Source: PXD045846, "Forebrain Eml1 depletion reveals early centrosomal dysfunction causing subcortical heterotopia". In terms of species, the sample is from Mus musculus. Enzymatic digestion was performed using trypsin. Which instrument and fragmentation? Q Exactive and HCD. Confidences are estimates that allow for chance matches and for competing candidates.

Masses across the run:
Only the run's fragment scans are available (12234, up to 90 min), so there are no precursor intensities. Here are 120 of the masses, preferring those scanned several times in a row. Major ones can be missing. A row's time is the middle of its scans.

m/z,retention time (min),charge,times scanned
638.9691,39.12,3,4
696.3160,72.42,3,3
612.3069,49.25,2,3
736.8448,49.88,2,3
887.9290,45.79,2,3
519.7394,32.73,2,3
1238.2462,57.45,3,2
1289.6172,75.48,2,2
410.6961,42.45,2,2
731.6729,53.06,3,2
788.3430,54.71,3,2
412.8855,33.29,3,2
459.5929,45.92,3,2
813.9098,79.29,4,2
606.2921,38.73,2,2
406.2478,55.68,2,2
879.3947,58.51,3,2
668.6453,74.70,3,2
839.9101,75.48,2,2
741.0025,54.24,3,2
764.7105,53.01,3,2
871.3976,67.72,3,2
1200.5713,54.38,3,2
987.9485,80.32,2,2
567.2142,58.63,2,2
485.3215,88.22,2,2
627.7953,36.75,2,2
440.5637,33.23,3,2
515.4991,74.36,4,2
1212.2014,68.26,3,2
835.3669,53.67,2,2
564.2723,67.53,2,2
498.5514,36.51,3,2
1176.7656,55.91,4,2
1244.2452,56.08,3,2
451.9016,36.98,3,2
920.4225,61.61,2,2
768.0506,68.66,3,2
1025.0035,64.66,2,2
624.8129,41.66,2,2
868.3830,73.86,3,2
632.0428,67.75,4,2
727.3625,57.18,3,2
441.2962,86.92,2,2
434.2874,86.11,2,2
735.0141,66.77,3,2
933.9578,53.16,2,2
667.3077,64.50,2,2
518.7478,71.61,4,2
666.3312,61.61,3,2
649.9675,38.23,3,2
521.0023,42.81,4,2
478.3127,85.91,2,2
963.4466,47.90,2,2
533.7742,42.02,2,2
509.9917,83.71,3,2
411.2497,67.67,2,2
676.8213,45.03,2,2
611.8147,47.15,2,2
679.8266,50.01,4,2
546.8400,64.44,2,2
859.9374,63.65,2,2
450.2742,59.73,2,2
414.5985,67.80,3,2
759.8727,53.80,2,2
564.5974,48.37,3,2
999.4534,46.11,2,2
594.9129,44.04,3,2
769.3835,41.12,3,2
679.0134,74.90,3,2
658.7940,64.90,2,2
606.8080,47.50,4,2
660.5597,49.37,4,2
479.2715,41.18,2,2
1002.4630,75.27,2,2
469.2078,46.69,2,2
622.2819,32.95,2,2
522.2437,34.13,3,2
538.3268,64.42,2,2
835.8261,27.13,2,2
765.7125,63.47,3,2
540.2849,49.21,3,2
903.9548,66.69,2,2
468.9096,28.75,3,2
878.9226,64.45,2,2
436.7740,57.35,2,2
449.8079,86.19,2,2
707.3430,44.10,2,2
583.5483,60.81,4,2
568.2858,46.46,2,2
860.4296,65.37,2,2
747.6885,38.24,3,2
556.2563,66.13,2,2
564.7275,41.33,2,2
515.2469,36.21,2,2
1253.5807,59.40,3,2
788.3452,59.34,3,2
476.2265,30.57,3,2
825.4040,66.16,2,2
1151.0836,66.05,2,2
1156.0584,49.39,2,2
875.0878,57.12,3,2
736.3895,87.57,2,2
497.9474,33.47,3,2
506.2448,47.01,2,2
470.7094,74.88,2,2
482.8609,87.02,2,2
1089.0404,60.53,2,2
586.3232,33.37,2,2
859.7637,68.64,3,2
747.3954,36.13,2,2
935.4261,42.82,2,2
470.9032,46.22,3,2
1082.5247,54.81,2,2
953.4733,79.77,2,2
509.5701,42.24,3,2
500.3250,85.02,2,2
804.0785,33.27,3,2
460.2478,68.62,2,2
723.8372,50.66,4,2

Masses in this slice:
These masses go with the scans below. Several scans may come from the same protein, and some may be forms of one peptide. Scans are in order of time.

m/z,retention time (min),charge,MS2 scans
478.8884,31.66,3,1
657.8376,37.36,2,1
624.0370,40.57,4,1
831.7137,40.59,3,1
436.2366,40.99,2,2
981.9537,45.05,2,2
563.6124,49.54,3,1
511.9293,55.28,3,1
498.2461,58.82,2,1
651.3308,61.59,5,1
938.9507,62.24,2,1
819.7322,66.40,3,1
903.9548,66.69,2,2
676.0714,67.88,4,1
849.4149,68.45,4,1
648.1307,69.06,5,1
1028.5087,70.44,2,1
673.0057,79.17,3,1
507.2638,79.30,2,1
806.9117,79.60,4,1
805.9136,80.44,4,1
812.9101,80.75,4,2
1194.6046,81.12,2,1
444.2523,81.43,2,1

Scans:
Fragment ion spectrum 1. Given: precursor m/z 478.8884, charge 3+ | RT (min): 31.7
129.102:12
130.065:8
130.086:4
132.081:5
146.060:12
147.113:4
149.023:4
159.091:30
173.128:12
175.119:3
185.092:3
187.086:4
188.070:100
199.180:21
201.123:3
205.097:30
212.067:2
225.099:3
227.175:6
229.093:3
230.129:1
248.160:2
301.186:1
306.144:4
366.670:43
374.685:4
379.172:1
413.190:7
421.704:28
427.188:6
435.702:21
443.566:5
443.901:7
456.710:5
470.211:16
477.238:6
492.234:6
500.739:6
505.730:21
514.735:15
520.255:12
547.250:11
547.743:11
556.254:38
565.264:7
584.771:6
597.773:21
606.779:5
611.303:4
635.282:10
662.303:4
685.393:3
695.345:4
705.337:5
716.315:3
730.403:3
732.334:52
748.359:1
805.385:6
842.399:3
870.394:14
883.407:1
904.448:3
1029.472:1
Candidates:
#1 NNYRNAHSATTW, 0.99
From: Streptavidin (P22629, Streptomyces avidinii), a common contaminant
Annotation: 205.097 y1, 306.144 y2, 565.264 y5, 229.093 b2, 662.303 b5, 870.394 b7, 435.702 b7^2, 514.735 b9^2, 187.086 y1-18, 547.250 y5-18, 212.067 b2-17, 716.315 b6-17, 427.188 b7-17^2, 470.211 b8-18^2, 505.730 b9-18^2, 556.254 b10-18^2, 606.779 b11-18^2, 842.399 a7, 159.091 W immonium

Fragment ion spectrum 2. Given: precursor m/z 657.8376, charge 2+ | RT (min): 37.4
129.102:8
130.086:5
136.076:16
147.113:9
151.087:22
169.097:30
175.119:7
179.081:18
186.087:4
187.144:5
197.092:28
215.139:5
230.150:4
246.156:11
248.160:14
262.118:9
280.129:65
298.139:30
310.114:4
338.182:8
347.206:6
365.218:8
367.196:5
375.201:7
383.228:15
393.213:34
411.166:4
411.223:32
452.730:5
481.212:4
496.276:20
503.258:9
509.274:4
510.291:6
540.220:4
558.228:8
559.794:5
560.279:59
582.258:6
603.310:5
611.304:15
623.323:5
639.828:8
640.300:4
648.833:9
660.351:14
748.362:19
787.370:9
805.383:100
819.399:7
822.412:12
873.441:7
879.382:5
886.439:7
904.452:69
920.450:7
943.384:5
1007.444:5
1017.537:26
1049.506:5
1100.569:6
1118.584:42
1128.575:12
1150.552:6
Candidates:
#1 C[+57.0215]LFVDLGVYTK, 0.90
From: DNA-directed primase/polymerase protein (Primpol, Q6P1E7)
Annotation: 147.113 y1, 248.160 y2, 411.223 y3, 510.291 y4, 748.362 b6, 805.383 b7, 904.452 b8, 129.102 y1-18, 130.086 y1-17, 230.150 y2-18, 393.213 y3-18, 886.439 b8-18, 1049.506 b9-18, 1150.552 b10-18, 648.833 precursor-18^2, 136.076 Y immonium

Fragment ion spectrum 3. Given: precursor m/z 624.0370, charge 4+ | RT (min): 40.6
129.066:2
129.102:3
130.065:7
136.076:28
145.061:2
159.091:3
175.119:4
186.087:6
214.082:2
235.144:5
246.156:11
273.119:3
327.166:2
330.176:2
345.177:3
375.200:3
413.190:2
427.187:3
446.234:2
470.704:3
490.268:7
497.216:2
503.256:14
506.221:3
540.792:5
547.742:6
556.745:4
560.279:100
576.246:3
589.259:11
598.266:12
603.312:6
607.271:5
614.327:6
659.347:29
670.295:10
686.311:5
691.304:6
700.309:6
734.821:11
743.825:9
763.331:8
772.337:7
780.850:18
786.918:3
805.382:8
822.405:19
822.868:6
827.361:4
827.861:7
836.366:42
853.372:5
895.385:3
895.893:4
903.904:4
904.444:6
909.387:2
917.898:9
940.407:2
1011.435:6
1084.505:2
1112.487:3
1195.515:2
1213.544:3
Candidates:
#1 NNYRN[-17.0265]AHSATTWSGQYVGGAEAR, 0.25
#2 N[-17.0265]NYRNAHSATTWSGQYVGGAEAR, 0.25
#3 NN[-17.0265]YRNAHSATTWSGQYVGGAEAR, 0.25
Too few site-determining ions to place the modification firmly.
From: Streptavidin (P22629, Streptomyces avidinii), a common contaminant, if the peptide is right
Annotation under the best match: 175.119 y1, 246.156 y2, 375.200 y3, 446.234 y4, 503.256 y5, 560.279 y6, 659.347 y7, 330.176 y7^2, 822.405 y8, 853.372 b7, 427.187 b7^2, 940.407 b8, 470.704 b8^2, 1011.435 b9, 506.221 b9^2, 1112.487 b10, 556.745 b10^2, 1213.544 b11, 607.271 b11^2, 700.309 b12^2, 743.825 b13^2, 772.337 b14^2, 836.366 b15^2, 917.898 b16^2, 805.382 y8-17, 497.216 b9-18^2, 547.742 b10-18^2, 1195.515 b11-18, 598.266 b11-18^2, 691.304 b12-18^2, 734.821 b13-18^2, 763.331 b14-18^2, 827.361 b15-18^2, 827.861 b15-17^2, 909.387 b16-17^2, 129.066 GA internal, 145.061 SG internal, 186.087 GQ internal, 273.119 SGQ internal, 136.076 Y immonium, 159.091 W immonium

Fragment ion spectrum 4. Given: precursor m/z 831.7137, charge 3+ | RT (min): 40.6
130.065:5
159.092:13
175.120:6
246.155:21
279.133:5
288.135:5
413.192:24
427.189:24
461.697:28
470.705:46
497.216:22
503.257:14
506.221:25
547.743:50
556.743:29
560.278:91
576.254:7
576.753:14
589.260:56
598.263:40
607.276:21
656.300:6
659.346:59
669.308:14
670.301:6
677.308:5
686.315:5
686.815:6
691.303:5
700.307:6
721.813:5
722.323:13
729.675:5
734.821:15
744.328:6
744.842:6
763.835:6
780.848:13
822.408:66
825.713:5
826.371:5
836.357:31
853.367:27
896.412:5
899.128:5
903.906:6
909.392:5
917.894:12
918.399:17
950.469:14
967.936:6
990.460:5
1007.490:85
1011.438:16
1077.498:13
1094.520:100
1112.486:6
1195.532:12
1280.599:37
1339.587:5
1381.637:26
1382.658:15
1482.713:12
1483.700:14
Candidates:
#1 NNYRN[-17.0265]AHSATTWSGQYVGGAEAR, 0.25
#2 N[-17.0265]NYRNAHSATTWSGQYVGGAEAR, 0.25
#3 NN[-17.0265]YRNAHSATTWSGQYVGGAEAR, 0.25
Too few site-determining ions to place the modification firmly.
From: Streptavidin (P22629, Streptomyces avidinii), a common contaminant, if the peptide is right
Annotation under the best match: 175.120 y1, 246.155 y2, 503.257 y5, 560.278 y6, 659.346 y7, 822.408 y8, 950.469 y9, 1007.490 y10, 1094.520 y11, 1280.599 y12, 1381.637 y13, 853.367 b7, 427.189 b7^2, 470.705 b8^2, 1011.438 b9, 506.221 b9^2, 1112.486 b10, 556.743 b10^2, 607.276 b11^2, 700.307 b12^2, 836.357 b15^2, 917.894 b16^2, 990.460 y10-17, 1077.498 y11-17, 461.697 b8-18^2, 497.216 b9-18^2, 547.743 b10-18^2, 1195.532 b11-18, 598.263 b11-18^2, 691.303 b12-18^2, 734.821 b13-18^2, 909.392 b16-17^2, 825.713 precursor-18^3, 288.135 TW internal, 159.092 W immonium, 918.399 b16^2 M+1

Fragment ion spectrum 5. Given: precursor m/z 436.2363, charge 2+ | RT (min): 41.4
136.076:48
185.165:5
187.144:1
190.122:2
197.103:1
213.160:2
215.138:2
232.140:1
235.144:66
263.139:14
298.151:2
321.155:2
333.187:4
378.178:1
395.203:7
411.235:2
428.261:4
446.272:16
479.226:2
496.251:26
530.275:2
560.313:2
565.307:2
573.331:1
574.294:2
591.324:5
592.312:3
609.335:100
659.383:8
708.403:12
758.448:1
Candidates:
#1 YVLTGRY, 0.99
From: Streptavidin (P22629, Streptomyces avidinii), a common contaminant
Annotation: 395.203 y3, 496.251 y4, 609.335 y5, 708.403 y6, 263.139 b2, 321.155 y2-17, 378.178 y3-17, 479.226 y4-17, 591.324 y5-18, 592.312 y5-17, 235.144 a2, 185.165 VL-28 internal, 187.144 LT-28 internal, 213.160 VL internal, 215.138 LT internal, 428.261 LTGR internal, 136.076 Y immonium

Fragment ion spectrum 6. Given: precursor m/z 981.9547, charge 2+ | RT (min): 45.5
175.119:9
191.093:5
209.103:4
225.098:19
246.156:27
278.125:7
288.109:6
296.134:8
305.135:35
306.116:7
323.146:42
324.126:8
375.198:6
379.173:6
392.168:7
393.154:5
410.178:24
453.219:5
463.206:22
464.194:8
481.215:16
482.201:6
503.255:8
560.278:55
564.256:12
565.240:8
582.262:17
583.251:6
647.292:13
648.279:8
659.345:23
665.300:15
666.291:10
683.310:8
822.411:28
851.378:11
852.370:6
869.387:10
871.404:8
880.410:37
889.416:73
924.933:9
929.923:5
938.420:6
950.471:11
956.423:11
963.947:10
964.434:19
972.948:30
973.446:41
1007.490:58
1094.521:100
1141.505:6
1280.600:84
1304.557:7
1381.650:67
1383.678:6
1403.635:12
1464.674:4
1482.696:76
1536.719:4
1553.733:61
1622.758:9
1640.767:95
Candidates:
#1 NAHSATTWSGQYVGGAEAR, 0.99
From: Streptavidin (P22629, Streptomyces avidinii), a common contaminant
Annotation: 175.119 y1, 246.156 y2, 375.198 y3, 503.255 y5, 560.278 y6, 659.345 y7, 822.411 y8, 950.471 y9, 1007.490 y10, 1094.521 y11, 1280.600 y12, 1381.650 y13, 1482.696 y14, 1553.733 y15, 1640.767 y16, 889.416 y17^2, 924.933 y18^2, 323.146 b3, 410.178 b4, 481.215 b5, 582.262 b6, 683.310 b7, 869.387 b8, 956.423 b9, 1141.505 b11, 1304.557 b12, 1403.635 b13, 1464.674 y14-18, 1536.719 y15-17, 1622.758 y16-18, 880.410 y17-18^2, 305.135 b3-18, 306.116 b3-17, 392.168 b4-18, 393.154 b4-17, 463.206 b5-18, 564.256 b6-18, 565.240 b6-17, 665.300 b7-18, 851.378 b8-18, 852.370 b8-17, 453.219 a5, 972.948 precursor-18^2, 973.446 precursor-17^2, 209.103 AH internal, 225.098 HS internal, 278.125 AHS-18 internal, 296.134 AHS internal

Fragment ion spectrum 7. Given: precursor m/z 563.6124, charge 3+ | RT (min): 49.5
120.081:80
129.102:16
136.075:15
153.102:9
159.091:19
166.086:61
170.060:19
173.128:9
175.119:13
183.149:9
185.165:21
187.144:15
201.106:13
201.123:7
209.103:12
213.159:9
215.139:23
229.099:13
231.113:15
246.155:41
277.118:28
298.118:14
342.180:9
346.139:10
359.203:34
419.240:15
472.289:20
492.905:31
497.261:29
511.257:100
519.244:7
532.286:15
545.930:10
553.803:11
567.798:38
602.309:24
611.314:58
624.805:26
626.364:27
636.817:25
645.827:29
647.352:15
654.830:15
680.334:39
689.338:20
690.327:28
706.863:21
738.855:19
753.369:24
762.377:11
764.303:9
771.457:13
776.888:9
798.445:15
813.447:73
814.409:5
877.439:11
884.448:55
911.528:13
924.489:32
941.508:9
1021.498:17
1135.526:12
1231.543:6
Candidates:
#1 RLLEGEDAHLSSSQF, 0.85
From: Keratin, type I cytoskeletal 14 (KRT14, P02533, Homo sapiens) (or a close relative), a common contaminant
Annotation: 166.086 y1, 884.448 b8, 1021.498 b9, 511.257 b9^2, 567.798 b10^2, 611.314 b11^2, 654.830 b12^2, 762.377 b14^2, 277.118 y2-17, 602.309 b11-18^2, 645.827 b12-18^2, 689.338 b13-18^2, 753.369 b14-18^2, 120.081 F immonium

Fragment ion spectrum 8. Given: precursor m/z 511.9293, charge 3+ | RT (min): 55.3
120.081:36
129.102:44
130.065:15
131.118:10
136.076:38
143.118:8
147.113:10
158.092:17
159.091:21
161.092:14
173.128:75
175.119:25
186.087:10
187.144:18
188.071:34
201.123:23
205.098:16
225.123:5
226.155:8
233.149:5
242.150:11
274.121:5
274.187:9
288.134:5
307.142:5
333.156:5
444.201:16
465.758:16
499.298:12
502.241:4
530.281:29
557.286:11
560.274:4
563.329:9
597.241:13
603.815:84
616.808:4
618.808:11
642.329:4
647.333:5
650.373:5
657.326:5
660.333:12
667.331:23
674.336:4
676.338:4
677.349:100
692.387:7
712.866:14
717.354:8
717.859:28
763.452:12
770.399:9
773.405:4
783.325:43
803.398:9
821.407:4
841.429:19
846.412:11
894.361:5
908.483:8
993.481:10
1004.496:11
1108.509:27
Candidates:
#1 TSLDLYANVIHC[+57.0215]K, 0.98
From: Isocitrate dehydrogenase [NAD] subunit gamma 1, mitochondrial (Idh3g, P70404)
Annotation: 147.113 y1, 307.142 y2, 444.201 y3, 557.286 y4, 770.399 y6, 841.429 y7, 1004.496 y8, 616.808 y10^2, 530.281 b5, 129.102 y1-18, 161.092 a2, 136.076 Y immonium

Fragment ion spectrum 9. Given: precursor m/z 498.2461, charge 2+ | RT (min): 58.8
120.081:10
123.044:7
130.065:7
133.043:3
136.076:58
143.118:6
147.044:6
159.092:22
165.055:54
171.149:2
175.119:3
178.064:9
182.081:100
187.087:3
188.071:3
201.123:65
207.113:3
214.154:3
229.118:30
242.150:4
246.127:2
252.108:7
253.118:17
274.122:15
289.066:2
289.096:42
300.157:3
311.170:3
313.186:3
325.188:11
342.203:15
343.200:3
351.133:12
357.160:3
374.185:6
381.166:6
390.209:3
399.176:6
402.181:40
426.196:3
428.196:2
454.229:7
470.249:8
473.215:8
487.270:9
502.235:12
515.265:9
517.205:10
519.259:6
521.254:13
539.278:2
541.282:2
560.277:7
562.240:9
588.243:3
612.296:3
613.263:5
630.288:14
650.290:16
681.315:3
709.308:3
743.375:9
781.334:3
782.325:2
Candidates:
#1 DIIC[+57.0215]QIAY, 0.99
From: Large ribosomal subunit protein uL18 (Rpl5, P47962)
Annotation: 182.081 y1, 253.118 y2, 229.118 b2, 342.203 b3, 502.235 b4, 630.288 b5, 743.375 b6, 613.263 b5-17, 201.123 a2, 214.154 QI-28 internal, 242.150 QI internal, 246.127 IC[+57.0215]-28 internal, 274.122 IC[+57.0215] internal, 289.096 C[+57.0215]Q internal, 313.186 QIA internal, 402.181 IC[+57.0215]Q internal, 473.215 C[+57.0215]QIA internal, 515.265 IIC[+57.0215]Q internal, 133.043 C(cam) immonium, 136.076 Y immonium

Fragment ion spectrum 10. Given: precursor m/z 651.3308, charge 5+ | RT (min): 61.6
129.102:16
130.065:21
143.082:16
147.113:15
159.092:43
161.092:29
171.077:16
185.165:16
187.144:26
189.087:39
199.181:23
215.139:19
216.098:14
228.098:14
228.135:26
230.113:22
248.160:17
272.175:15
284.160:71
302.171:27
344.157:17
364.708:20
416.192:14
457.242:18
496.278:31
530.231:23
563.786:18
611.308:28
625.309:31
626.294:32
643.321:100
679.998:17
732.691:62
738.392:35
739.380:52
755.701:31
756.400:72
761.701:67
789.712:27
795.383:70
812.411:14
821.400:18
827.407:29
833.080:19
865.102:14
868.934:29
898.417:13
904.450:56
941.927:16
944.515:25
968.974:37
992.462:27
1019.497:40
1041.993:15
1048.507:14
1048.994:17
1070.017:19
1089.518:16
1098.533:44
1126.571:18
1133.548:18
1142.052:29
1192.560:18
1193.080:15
Candidates:
#1 INTQWLLTSGTTEANAW[+31.9898]KSTLVGHDTFTK, 0.80
From: Streptavidin (P22629, Streptomyces avidinii), a common contaminant, if the peptide is right
Annotation: 147.113 y1, 248.160 y2, 496.278 y4, 611.308 y5, 904.450 y8, 868.934 y15^2, 968.974 y17^2, 1019.497 y18^2, 679.998 y18^3, 1070.017 y19^2, 1098.533 y20^2, 732.691 y20^3, 1142.052 y21^2, 761.701 y21^3, 1192.560 y22^2, 795.383 y22^3, 833.080 y23^3, 228.135 b2, 457.242 b4, 643.321 b5, 756.400 b6, 129.102 y1-18, 1089.518 y20-18^2, 625.309 b5-18, 626.294 b5-17, 738.392 b6-18, 739.380 b6-17, 161.092 TS-28 internal, 171.077 TS-18 internal, 187.144 LT-28 internal, 189.087 TS internal, 215.139 LT internal, 216.098 NT internal, 230.113 TQ internal, 284.160 LTS-18 internal, 302.171 LTS internal, 344.157 NTQ internal, 416.192 TQW internal, 159.092 W immonium

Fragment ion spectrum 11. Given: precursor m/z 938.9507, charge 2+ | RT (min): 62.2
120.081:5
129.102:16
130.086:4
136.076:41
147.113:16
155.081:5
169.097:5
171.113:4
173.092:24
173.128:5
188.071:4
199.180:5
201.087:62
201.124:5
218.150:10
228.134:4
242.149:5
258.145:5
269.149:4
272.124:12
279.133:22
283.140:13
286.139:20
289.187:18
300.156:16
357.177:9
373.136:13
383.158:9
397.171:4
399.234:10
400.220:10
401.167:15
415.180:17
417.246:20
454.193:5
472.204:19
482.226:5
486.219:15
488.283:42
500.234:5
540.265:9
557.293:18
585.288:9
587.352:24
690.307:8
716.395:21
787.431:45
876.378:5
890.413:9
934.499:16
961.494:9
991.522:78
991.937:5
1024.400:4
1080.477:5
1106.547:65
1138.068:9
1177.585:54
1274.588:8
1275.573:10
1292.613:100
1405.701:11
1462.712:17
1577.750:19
Candidates: unknown

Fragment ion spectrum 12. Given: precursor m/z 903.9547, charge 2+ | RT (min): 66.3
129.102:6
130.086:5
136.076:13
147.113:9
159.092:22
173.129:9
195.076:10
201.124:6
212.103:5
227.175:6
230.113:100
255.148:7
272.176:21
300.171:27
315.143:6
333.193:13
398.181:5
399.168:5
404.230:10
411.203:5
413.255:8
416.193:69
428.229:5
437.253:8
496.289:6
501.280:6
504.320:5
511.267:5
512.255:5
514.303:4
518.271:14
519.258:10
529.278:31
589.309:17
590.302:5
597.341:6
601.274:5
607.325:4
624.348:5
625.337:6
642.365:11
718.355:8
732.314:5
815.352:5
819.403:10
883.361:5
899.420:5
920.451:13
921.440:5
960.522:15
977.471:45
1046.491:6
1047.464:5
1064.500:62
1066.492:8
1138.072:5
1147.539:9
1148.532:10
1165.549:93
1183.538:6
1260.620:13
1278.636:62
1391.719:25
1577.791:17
Candidates:
#1 TQWLLTSGTTEANAWK, 0.99
From: Streptavidin (P22629, Streptomyces avidinii), a common contaminant
Annotation: 147.113 y1, 333.193 y2, 404.230 y3, 518.271 y4, 589.309 y5, 718.355 y6, 819.403 y7, 920.451 y8, 977.471 y9, 1064.500 y10, 1165.549 y11, 1278.636 y12, 1391.719 y13, 1577.791 y14, 230.113 b2, 416.193 b3, 529.278 b4, 642.365 b5, 129.102 y1-18, 130.086 y1-17, 1046.491 y10-18, 1047.464 y10-17, 1147.539 y11-18, 1148.532 y11-17, 1260.620 y12-18, 212.103 b2-18, 398.181 b3-18, 399.168 b3-17, 511.267 b4-18, 512.255 b4-17, 624.348 b5-18, 625.337 b5-17, 501.280 a4, 227.175 LL internal, 272.176 WL-28 internal, 300.171 WL internal, 315.143 QW internal, 413.255 WLL internal, 428.229 QWL internal, 514.303 WLLT internal, 159.092 W immonium

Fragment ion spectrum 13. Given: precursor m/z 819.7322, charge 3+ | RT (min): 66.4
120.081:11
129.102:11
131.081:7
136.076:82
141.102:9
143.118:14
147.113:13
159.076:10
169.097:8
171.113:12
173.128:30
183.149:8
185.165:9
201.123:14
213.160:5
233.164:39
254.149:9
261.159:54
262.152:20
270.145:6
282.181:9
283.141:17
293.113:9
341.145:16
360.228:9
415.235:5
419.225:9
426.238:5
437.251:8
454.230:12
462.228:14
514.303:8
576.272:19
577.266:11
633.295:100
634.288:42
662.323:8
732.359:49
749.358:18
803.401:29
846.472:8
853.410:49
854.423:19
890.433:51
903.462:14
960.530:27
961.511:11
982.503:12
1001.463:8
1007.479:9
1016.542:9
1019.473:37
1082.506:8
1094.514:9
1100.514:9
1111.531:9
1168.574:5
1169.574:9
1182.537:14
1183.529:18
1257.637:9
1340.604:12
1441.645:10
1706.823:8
Candidates: no reliable match

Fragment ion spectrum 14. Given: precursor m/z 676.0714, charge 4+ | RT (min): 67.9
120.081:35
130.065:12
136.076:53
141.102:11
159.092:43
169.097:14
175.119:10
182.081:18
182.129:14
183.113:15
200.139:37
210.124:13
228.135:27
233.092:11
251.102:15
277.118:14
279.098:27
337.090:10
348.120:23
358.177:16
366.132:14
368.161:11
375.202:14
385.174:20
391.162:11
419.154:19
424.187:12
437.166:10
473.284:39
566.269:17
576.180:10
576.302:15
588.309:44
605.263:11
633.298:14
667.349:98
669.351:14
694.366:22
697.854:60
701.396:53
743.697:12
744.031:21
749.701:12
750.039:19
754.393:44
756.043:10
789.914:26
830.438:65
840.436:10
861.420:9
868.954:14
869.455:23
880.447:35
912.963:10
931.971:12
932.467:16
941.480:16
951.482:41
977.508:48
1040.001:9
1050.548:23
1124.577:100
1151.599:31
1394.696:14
Candidates:
#1 YDSAPATDGSGTALGWTVAWKNNYR, 0.99
From: Streptavidin (P22629, Streptomyces avidinii), a common contaminant
Annotation: 175.119 y1, 566.269 y4, 694.366 y5, 880.447 y6, 951.482 y7, 1050.548 y8, 1151.599 y9, 576.302 y9^2, 669.351 y10^2, 1394.696 y11, 697.854 y11^2, 754.393 y12^2, 789.914 y13^2, 840.436 y14^2, 868.954 y15^2, 279.098 b2, 366.132 b3, 437.166 b4, 605.263 b6, 931.971 y17-18^2, 932.467 y17-17^2, 1040.001 y19-18^2, 348.120 b3-18, 419.154 b4-18, 251.102 a2, 141.102 AP-28 internal, 169.097 AP internal, 385.174 PATD internal, 136.076 Y immonium, 159.092 W immonium, 869.455 y15^2 M+1

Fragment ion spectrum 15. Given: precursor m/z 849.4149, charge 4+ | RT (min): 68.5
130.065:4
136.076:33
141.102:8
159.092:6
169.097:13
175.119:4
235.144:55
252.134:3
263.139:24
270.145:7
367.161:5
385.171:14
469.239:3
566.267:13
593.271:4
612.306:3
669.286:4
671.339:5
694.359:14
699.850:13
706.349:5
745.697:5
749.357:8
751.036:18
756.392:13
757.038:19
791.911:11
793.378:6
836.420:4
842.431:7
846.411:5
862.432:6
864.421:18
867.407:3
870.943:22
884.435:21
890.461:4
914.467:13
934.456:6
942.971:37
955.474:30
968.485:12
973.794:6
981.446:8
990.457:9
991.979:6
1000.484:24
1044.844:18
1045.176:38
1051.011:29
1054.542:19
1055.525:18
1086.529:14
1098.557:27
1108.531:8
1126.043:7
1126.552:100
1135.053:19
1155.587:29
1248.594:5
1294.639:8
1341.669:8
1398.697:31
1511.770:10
Against scan 14, this peptide measures about 693.37 Da heavier. Shared peaks include that scan's y1, y4 and y5.
Candidates:
#1 YVLTGRYDSAPATDGSGTALGWTVAW[+3.9949]KNNYR, 0.90
From: Streptavidin (P22629, Streptomyces avidinii), a common contaminant
Annotation: 175.119 y1, 566.267 y4, 694.359 y5, 884.435 y6, 955.474 y7, 1054.542 y8, 1155.587 y9, 1341.669 y10, 671.339 y10^2, 1398.697 y11, 699.850 y11^2, 1511.770 y12, 756.392 y12^2, 791.911 y13^2, 842.431 y14^2, 870.943 y15^2, 914.467 y16^2, 942.971 y17^2, 1000.484 y18^2, 1051.011 y19^2, 1086.529 y20^2, 1135.053 y21^2, 757.038 y21^3, 1044.844 y29^3, 263.139 b2, 968.485 b8, 1055.525 b9, 1126.552 b10, 612.306 b11^2, 1294.639 b12, 867.407 y6-17, 862.432 y15-17^2, 934.456 y17-17^2, 991.979 y18-17^2, 1126.043 y21-18^2, 1108.531 b10-18, 235.144 a2, 1098.557 a10, 141.102 AP-28 internal, 169.097 AP internal, 252.134 PAT-18 internal, 270.145 PAT internal, 385.171 PATD internal, 136.076 Y immonium, 159.092 W immonium, 1045.176 y29^3 M+1

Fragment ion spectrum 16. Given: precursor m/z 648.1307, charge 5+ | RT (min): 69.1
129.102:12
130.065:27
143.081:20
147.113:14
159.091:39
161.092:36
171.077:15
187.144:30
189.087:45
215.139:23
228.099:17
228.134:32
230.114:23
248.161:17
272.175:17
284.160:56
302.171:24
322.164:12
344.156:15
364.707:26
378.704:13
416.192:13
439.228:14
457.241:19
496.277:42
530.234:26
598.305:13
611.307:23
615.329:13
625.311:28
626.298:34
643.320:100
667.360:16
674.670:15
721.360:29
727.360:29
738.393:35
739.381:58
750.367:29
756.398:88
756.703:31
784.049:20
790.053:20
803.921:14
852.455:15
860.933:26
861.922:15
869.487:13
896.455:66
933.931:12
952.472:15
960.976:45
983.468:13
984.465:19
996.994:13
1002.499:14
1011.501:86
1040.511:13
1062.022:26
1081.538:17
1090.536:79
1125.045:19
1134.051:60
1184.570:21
Candidates:
#1 INTQWLLTSGTTEANAW[+15.9949]KSTLVGHDTFTK, 0.70
From: Streptavidin (P22629, Streptomyces avidinii), a common contaminant, if the peptide is right
Annotation: 147.113 y1, 248.161 y2, 496.277 y4, 611.307 y5, 667.360 y12^2, 803.921 y14^2, 860.933 y15^2, 896.455 y16^2, 960.976 y17^2, 1011.501 y18^2, 674.670 y18^3, 1062.022 y19^2, 1090.536 y20^2, 727.360 y20^3, 1134.051 y21^2, 1184.570 y22^2, 790.053 y22^3, 228.134 b2, 457.241 b4, 643.320 b5, 756.398 b6, 869.487 b7, 129.102 y1-18, 1002.499 y18-18^2, 1081.538 y20-18^2, 1125.045 y21-18^2, 439.228 b4-18, 625.311 b5-18, 626.298 b5-17, 738.393 b6-18, 739.381 b6-17, 852.455 b7-17, 615.329 a5, 161.092 TS-28 internal, 171.077 TS-18 internal, 187.144 LT-28 internal, 189.087 TS internal, 215.139 LT internal, 230.114 TQ internal, 284.160 LTS-18 internal, 302.171 LTS internal, 344.156 NTQ internal, 416.192 TQW internal, 530.234 NTQW internal, 159.091 W immonium

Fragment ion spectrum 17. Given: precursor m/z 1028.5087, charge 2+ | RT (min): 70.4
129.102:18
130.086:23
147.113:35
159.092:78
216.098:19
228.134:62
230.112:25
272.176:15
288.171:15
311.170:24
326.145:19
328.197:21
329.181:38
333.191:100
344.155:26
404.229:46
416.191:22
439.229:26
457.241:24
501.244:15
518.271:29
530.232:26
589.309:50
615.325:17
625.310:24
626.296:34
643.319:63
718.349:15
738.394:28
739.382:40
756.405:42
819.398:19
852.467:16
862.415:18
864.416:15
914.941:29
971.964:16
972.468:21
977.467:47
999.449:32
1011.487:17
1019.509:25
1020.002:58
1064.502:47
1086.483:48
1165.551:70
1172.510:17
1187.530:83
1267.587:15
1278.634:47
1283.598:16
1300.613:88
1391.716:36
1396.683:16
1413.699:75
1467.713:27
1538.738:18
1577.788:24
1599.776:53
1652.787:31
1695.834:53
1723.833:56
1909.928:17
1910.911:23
Candidates: unassigned

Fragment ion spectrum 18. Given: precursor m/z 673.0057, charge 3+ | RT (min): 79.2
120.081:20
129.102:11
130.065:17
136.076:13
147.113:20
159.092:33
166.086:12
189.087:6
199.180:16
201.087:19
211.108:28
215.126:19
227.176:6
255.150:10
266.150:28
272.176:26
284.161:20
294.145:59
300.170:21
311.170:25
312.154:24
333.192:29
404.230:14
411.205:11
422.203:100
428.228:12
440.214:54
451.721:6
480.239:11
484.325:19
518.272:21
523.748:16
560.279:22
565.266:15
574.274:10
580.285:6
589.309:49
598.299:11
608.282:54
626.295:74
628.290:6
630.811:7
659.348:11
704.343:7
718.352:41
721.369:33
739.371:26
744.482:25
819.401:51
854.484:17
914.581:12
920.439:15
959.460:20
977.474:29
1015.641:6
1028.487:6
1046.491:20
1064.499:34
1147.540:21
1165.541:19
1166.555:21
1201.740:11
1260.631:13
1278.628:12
Compared with scan 12, this peptide measures about 210.10 Da heavier. Recurring here: that scan's y5, y6, y7, y8, y9, y10, y11 and y12. Shifted by that mass: scan 12's b2 to 440.214 (b4 here), b3 to 626.295 (b5 here), b4 to 739.371 (b6 here).
Candidates:
#1 IN[-17.0265]TQWLLTSGTTEANAWK, 0.70
From: Streptavidin (P22629, Streptomyces avidinii), a common contaminant, if the peptide is right
Annotation: 147.113 y1, 333.192 y2, 404.230 y3, 518.272 y4, 589.309 y5, 718.352 y6, 819.401 y7, 920.439 y8, 977.474 y9, 1064.499 y10, 1165.541 y11, 1278.628 y12, 211.108 b2, 312.154 b3, 440.214 b4, 626.295 b5, 739.371 b6, 129.102 y1-18, 451.721 y8-18^2, 959.460 y9-18, 480.239 y9-18^2, 1046.491 y10-18, 523.748 y10-18^2, 1147.540 y11-18, 574.274 y11-18^2, 1260.631 y12-18, 630.811 y12-18^2, 294.145 b3-18, 422.203 b4-18, 608.282 b5-18, 721.369 b6-18, 284.161 a3, 598.299 a5, 189.087 TS internal, 199.180 LL-28 internal, 201.087 EA internal, 227.176 LL internal, 272.176 WL-28 internal, 300.170 WL internal, 428.228 QWL internal, 159.092 W immonium

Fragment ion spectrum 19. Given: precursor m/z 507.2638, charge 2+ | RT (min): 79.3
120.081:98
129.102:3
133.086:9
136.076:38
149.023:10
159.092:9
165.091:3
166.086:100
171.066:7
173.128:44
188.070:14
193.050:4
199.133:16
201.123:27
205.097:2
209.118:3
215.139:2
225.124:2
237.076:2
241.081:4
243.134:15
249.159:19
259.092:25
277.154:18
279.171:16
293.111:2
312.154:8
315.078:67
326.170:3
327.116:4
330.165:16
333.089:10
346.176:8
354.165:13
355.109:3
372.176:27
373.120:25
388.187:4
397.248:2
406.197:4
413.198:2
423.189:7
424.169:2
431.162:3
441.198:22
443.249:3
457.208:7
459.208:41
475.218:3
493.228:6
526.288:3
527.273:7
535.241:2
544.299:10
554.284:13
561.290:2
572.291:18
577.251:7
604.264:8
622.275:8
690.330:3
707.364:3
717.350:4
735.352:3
Candidates:
#1 SLEEIYLF, 0.99
From: Small ribosomal subunit protein uS5 (Rps2, P25444)
Annotation: 166.086 y1, 279.171 y2, 201.123 b2, 330.165 b3, 459.208 b4, 572.291 b5, 735.352 b6, 312.154 b3-18, 441.198 b4-18, 554.284 b5-18, 717.350 b6-18, 173.128 a2, 544.299 a5, 707.364 a6, 215.139 LE-28 internal, 225.124 LE-18 internal, 241.081 EE-18 internal, 243.134 LE internal, 249.159 IY-28 internal, 259.092 EE internal, 277.154 IY internal, 354.165 LEE-18 internal, 372.176 LEE internal, 388.187 EIY-18 internal, 406.197 EIY internal, 535.241 EEIY internal, 120.081 F immonium, 136.076 Y immonium

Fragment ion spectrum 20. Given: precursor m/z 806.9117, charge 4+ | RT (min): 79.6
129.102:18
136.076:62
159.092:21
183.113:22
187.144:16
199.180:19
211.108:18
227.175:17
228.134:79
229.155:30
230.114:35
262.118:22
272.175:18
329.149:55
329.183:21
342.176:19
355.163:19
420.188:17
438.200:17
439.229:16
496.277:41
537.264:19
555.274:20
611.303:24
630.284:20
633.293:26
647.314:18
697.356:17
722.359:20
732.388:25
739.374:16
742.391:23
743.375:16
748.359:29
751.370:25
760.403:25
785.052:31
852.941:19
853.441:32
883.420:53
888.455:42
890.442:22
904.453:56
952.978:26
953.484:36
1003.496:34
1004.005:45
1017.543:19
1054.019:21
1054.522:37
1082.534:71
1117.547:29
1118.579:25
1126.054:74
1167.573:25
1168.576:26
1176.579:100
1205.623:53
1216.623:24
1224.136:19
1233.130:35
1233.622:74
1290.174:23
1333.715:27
Candidates:
#1 INTQW[+3.9949]LLTSGTTEANAWKSTLVGHDTFTK, 0.90
From: Streptavidin (P22629, Streptomyces avidinii), a common contaminant
Annotation: 496.277 y4, 611.303 y5, 748.359 y6, 904.453 y8, 1017.543 y9, 1205.623 y11, 1333.715 y12, 852.941 y15^2, 888.455 y16^2, 952.978 y17^2, 1003.496 y18^2, 1082.534 y20^2, 1126.054 y21^2, 1176.579 y22^2, 1233.130 y23^2, 228.134 b2, 329.183 b3, 647.314 b5, 760.403 b6, 1118.579 b10, 1054.019 b19^2, 129.102 y1-18, 1117.547 y21-17^2, 1167.573 y22-18^2, 1224.136 y23-18^2, 211.108 b2-17, 439.229 b4-18, 630.284 b5-17, 742.391 b6-18, 743.375 b6-17, 199.180 LL-28 internal, 227.175 LL internal, 230.114 TQ internal, 420.188 TQW[+3.9949] internal, 159.092 W immonium, 853.441 y15^2 M+1, 953.484 y17^2 M+1, 1004.005 y18^2 M+1, 1054.522 b19^2 M+1, 1233.622 y23^2 M+1

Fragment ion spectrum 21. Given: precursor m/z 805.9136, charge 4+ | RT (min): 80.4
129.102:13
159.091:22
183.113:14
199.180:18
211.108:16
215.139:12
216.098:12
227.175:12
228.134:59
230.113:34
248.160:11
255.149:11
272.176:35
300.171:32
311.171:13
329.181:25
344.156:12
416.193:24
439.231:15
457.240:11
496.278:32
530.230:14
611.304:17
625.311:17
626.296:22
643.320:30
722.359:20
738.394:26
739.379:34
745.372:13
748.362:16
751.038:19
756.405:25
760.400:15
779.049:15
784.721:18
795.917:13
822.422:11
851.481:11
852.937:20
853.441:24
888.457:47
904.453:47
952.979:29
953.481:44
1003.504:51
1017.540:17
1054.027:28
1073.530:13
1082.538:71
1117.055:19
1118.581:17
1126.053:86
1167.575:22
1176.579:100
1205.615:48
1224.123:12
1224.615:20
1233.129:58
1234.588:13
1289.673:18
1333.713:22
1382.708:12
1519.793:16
Against scan 20, the neutral mass is about 3.99 Da lighter. Shared peaks include that scan's y15^2, y16^2, y17^2, y18^2, y20^2, y21^2, y22^2 and y23^2. Moved by the same mass: scan 20's b5 to 643.320, b6 to 756.405.
Candidates:
#1 INTQWLLTSGTTEANAWKSTLVGHDTFTK, 0.99
From: Streptavidin (P22629, Streptomyces avidinii), a common contaminant
Annotation: 248.160 y2, 496.278 y4, 611.304 y5, 748.362 y6, 904.453 y8, 1017.540 y9, 1118.581 y10, 1205.615 y11, 1333.713 y12, 1519.793 y13, 760.400 y13^2, 795.917 y14^2, 852.937 y15^2, 888.457 y16^2, 952.979 y17^2, 1003.504 y18^2, 1054.027 y19^2, 1082.538 y20^2, 1126.053 y21^2, 751.038 y21^3, 1176.579 y22^2, 784.721 y22^3, 1233.129 y23^2, 822.422 y23^3, 1289.673 y24^2, 1382.708 y25^2, 228.134 b2, 329.181 b3, 457.240 b4, 643.320 b5, 756.405 b6, 129.102 y1-18, 1073.530 y20-18^2, 1117.055 y21-18^2, 1167.575 y22-18^2, 1224.123 y23-18^2, 1224.615 y23-17^2, 211.108 b2-17, 311.171 b3-18, 439.231 b4-18, 625.311 b5-18, 626.296 b5-17, 738.394 b6-18, 739.379 b6-17, 851.481 b7-18, 199.180 LL-28 internal, 215.139 LT internal, 216.098 NT internal, 227.175 LL internal, 230.113 TQ internal, 272.176 WL-28 internal, 300.171 WL internal, 344.156 NTQ internal, 416.193 TQW internal, 159.091 W immonium, 853.441 y15^2 M+1, 953.481 y17^2 M+1

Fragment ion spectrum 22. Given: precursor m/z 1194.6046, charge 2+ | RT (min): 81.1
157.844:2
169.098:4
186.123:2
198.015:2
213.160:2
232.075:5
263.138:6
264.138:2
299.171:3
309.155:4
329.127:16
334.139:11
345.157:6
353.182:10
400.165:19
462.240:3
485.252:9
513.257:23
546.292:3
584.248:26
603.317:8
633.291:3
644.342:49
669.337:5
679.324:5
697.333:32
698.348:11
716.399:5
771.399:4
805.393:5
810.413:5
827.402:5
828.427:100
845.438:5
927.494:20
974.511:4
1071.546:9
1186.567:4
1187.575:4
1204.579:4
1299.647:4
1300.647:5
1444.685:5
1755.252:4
Candidates:
#1 FADVLGLEEETLGSVPSPAC[+57.0215]ALL, 0.90
From: Ubiquitin carboxyl-terminal hydrolase isozyme L1 (Uchl1, Q9R0P9)
Annotation: 644.342 y6, 828.427 y8, 927.494 y9, 1071.546 y11, 334.139 b3, 546.292 b5, 603.317 b6, 716.399 b7, 845.438 b8, 1204.579 b11, 810.413 y8-18, 1186.567 b11-18, 1299.647 b12-18, 169.098 PA internal, 213.160 VL internal, 232.075 AC[+57.0215] internal, 329.127 PAC[+57.0215] internal, 345.157 C[+57.0215]AL internal, 353.182 PSPA internal, 400.165 PAC[+57.0215]A internal, 584.248 PSPAC[+57.0215]A internal, 1187.575 b11-18 M+1, 1300.647 b12-18 M+1

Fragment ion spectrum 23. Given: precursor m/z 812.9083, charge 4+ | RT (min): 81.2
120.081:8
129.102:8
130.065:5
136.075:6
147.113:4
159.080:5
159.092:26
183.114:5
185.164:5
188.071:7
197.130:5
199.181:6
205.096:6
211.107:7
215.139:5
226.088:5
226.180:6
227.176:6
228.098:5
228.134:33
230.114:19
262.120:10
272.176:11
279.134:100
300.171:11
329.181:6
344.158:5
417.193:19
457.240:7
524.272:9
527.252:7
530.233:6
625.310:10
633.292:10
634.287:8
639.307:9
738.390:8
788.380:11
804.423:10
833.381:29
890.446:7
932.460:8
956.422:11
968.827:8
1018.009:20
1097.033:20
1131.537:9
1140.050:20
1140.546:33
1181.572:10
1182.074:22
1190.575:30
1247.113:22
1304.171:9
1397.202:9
Candidates:
#1 INTQWLLTSGTTEANAWKSTLVGHDT[+27.9949]FTK, 0.20
#2 INTQWLLTSGTTEANAWKSTLVGHDTFT[+27.9949]K, 0.20
Too few site-determining ions to place the modification firmly.
From: Streptavidin (P22629, Streptomyces avidinii), a common contaminant, if the peptide is right
Annotation under the best match: 147.113 y1, 524.272 y4, 639.307 y5, 833.381 y7, 417.193 y7^2, 1140.050 y21^2, 1190.575 y22^2, 1247.113 y23^2, 228.134 b2, 329.181 b3, 457.240 b4, 129.102 y1-18, 1131.537 y21-17^2, 1181.572 y22-18^2, 1182.074 y22-17^2, 211.107 b2-17, 625.310 b5-18, 738.390 b6-18, 197.130 LT-18 internal, 199.181 LL-28 internal, 215.139 LT internal, 227.176 LL internal, 230.114 TQ internal, 272.176 WL-28 internal, 300.171 WL internal, 344.158 NTQ internal, 530.233 NTQW internal, 120.081 F immonium, 159.092 W immonium, 1140.546 y21^2 M+1

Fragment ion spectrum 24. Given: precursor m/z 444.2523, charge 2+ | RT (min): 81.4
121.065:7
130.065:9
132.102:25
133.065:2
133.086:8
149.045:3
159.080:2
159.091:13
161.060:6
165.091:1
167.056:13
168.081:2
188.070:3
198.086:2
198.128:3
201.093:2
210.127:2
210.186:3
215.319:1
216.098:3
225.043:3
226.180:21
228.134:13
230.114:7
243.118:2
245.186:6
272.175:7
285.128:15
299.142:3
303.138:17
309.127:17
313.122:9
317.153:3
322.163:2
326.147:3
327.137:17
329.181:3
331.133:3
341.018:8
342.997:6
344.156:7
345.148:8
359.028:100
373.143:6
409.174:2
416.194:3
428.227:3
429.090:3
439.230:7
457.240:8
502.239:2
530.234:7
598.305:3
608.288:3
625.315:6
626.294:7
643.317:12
Against scan 21, the neutral mass is about 2333.14 Da lighter. Shared peaks include that scan's b2, b3, b4 and b5.
Candidates:
#1 INTQWLL, 0.95
From: Streptavidin (P22629, Streptomyces avidinii), a common contaminant
Annotation: 132.102 y1, 245.186 y2, 228.134 b2, 329.181 b3, 457.240 b4, 643.317 b5, 439.230 b4-18, 626.294 b5-17, 326.147 NTQ-18 internal, 344.156 NTQ internal, 416.194 TQW internal, 428.227 QWL internal, 530.234 NTQW internal, 159.091 W immonium

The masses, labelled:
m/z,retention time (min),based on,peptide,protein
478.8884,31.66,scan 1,NNYRNAHSATTW,"Streptavidin (P22629) of Streptomyces avidinii, a contaminant"
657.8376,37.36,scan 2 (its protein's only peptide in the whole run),C[+57.0215]LFVDLGVYTK,Primpol (rests on one peptide)
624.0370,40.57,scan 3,NNYRN[-17.0265]AHSATTWSGQYVGGAEAR (only a guess),"Streptavidin (P22629) of Streptomyces avidinii, a contaminant, if the peptide is right"
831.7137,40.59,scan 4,NNYRN[-17.0265]AHSATTWSGQYVGGAEAR (only a guess),"Streptavidin (P22629) of Streptomyces avidinii, a contaminant, if the peptide is right"
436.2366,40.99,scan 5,YVLTGRY,"Streptavidin (P22629) of Streptomyces avidinii, a contaminant"
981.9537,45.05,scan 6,NAHSATTWSGQYVGGAEAR,"Streptavidin (P22629) of Streptomyces avidinii, a contaminant"
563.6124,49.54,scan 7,RLLEGEDAHLSSSQF,"KRT14 of Homo sapiens (or a close relative), a contaminant"
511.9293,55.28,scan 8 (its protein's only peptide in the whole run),TSLDLYANVIHC[+57.0215]K,Idh3g (rests on one peptide)
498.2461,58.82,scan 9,DIIC[+57.0215]QIAY,Rpl5
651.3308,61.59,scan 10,INTQWLLTSGTTEANAW[+31.9898]KSTLVGHDTFTK (uncertain),"Streptavidin (P22629) of Streptomyces avidinii, a contaminant, if the peptide is right"
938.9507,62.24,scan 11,unknown,-
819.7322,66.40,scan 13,unknown,-
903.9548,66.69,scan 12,TQWLLTSGTTEANAWK,"Streptavidin (P22629) of Streptomyces avidinii, a contaminant"
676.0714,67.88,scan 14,YDSAPATDGSGTALGWTVAWKNNYR,"Streptavidin (P22629) of Streptomyces avidinii, a contaminant"
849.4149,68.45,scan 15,YVLTGRYDSAPATDGSGTALGWTVAW[+3.9949]KNNYR,"Streptavidin (P22629) of Streptomyces avidinii, a contaminant"
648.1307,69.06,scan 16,INTQWLLTSGTTEANAW[+15.9949]KSTLVGHDTFTK (uncertain),"Streptavidin (P22629) of Streptomyces avidinii, a contaminant, if the peptide is right"
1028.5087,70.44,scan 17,unknown,-
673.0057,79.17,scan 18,IN[-17.0265]TQWLLTSGTTEANAWK (uncertain),"Streptavidin (P22629) of Streptomyces avidinii, a contaminant, if the peptide is right"
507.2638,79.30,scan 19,SLEEIYLF,Rps2
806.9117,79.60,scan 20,INTQW[+3.9949]LLTSGTTEANAWKSTLVGHDTFTK,"Streptavidin (P22629) of Streptomyces avidinii, a contaminant"
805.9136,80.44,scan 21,INTQWLLTSGTTEANAWKSTLVGHDTFTK,"Streptavidin (P22629) of Streptomyces avidinii, a contaminant"
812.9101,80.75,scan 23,INTQWLLTSGTTEANAWKSTLVGHDT[+27.9949]FTK (only a guess),"Streptavidin (P22629) of Streptomyces avidinii, a contaminant, if the peptide is right"
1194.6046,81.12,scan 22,FADVLGLEEETLGSVPSPAC[+57.0215]ALL,Uchl1
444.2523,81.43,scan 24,INTQWLL,"Streptavidin (P22629) of Streptomyces avidinii, a contaminant"

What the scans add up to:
- Scans 1, 5, 6, 12, 14, 15, 20, 21 and 24: 8 peptides of Streptavidin (P22629, Streptomyces avidinii), a common contaminant. These scans cover residues 78-156 of its 183 residues. Scans 3, 4, 10, 16, 18 and 23 may belong here too.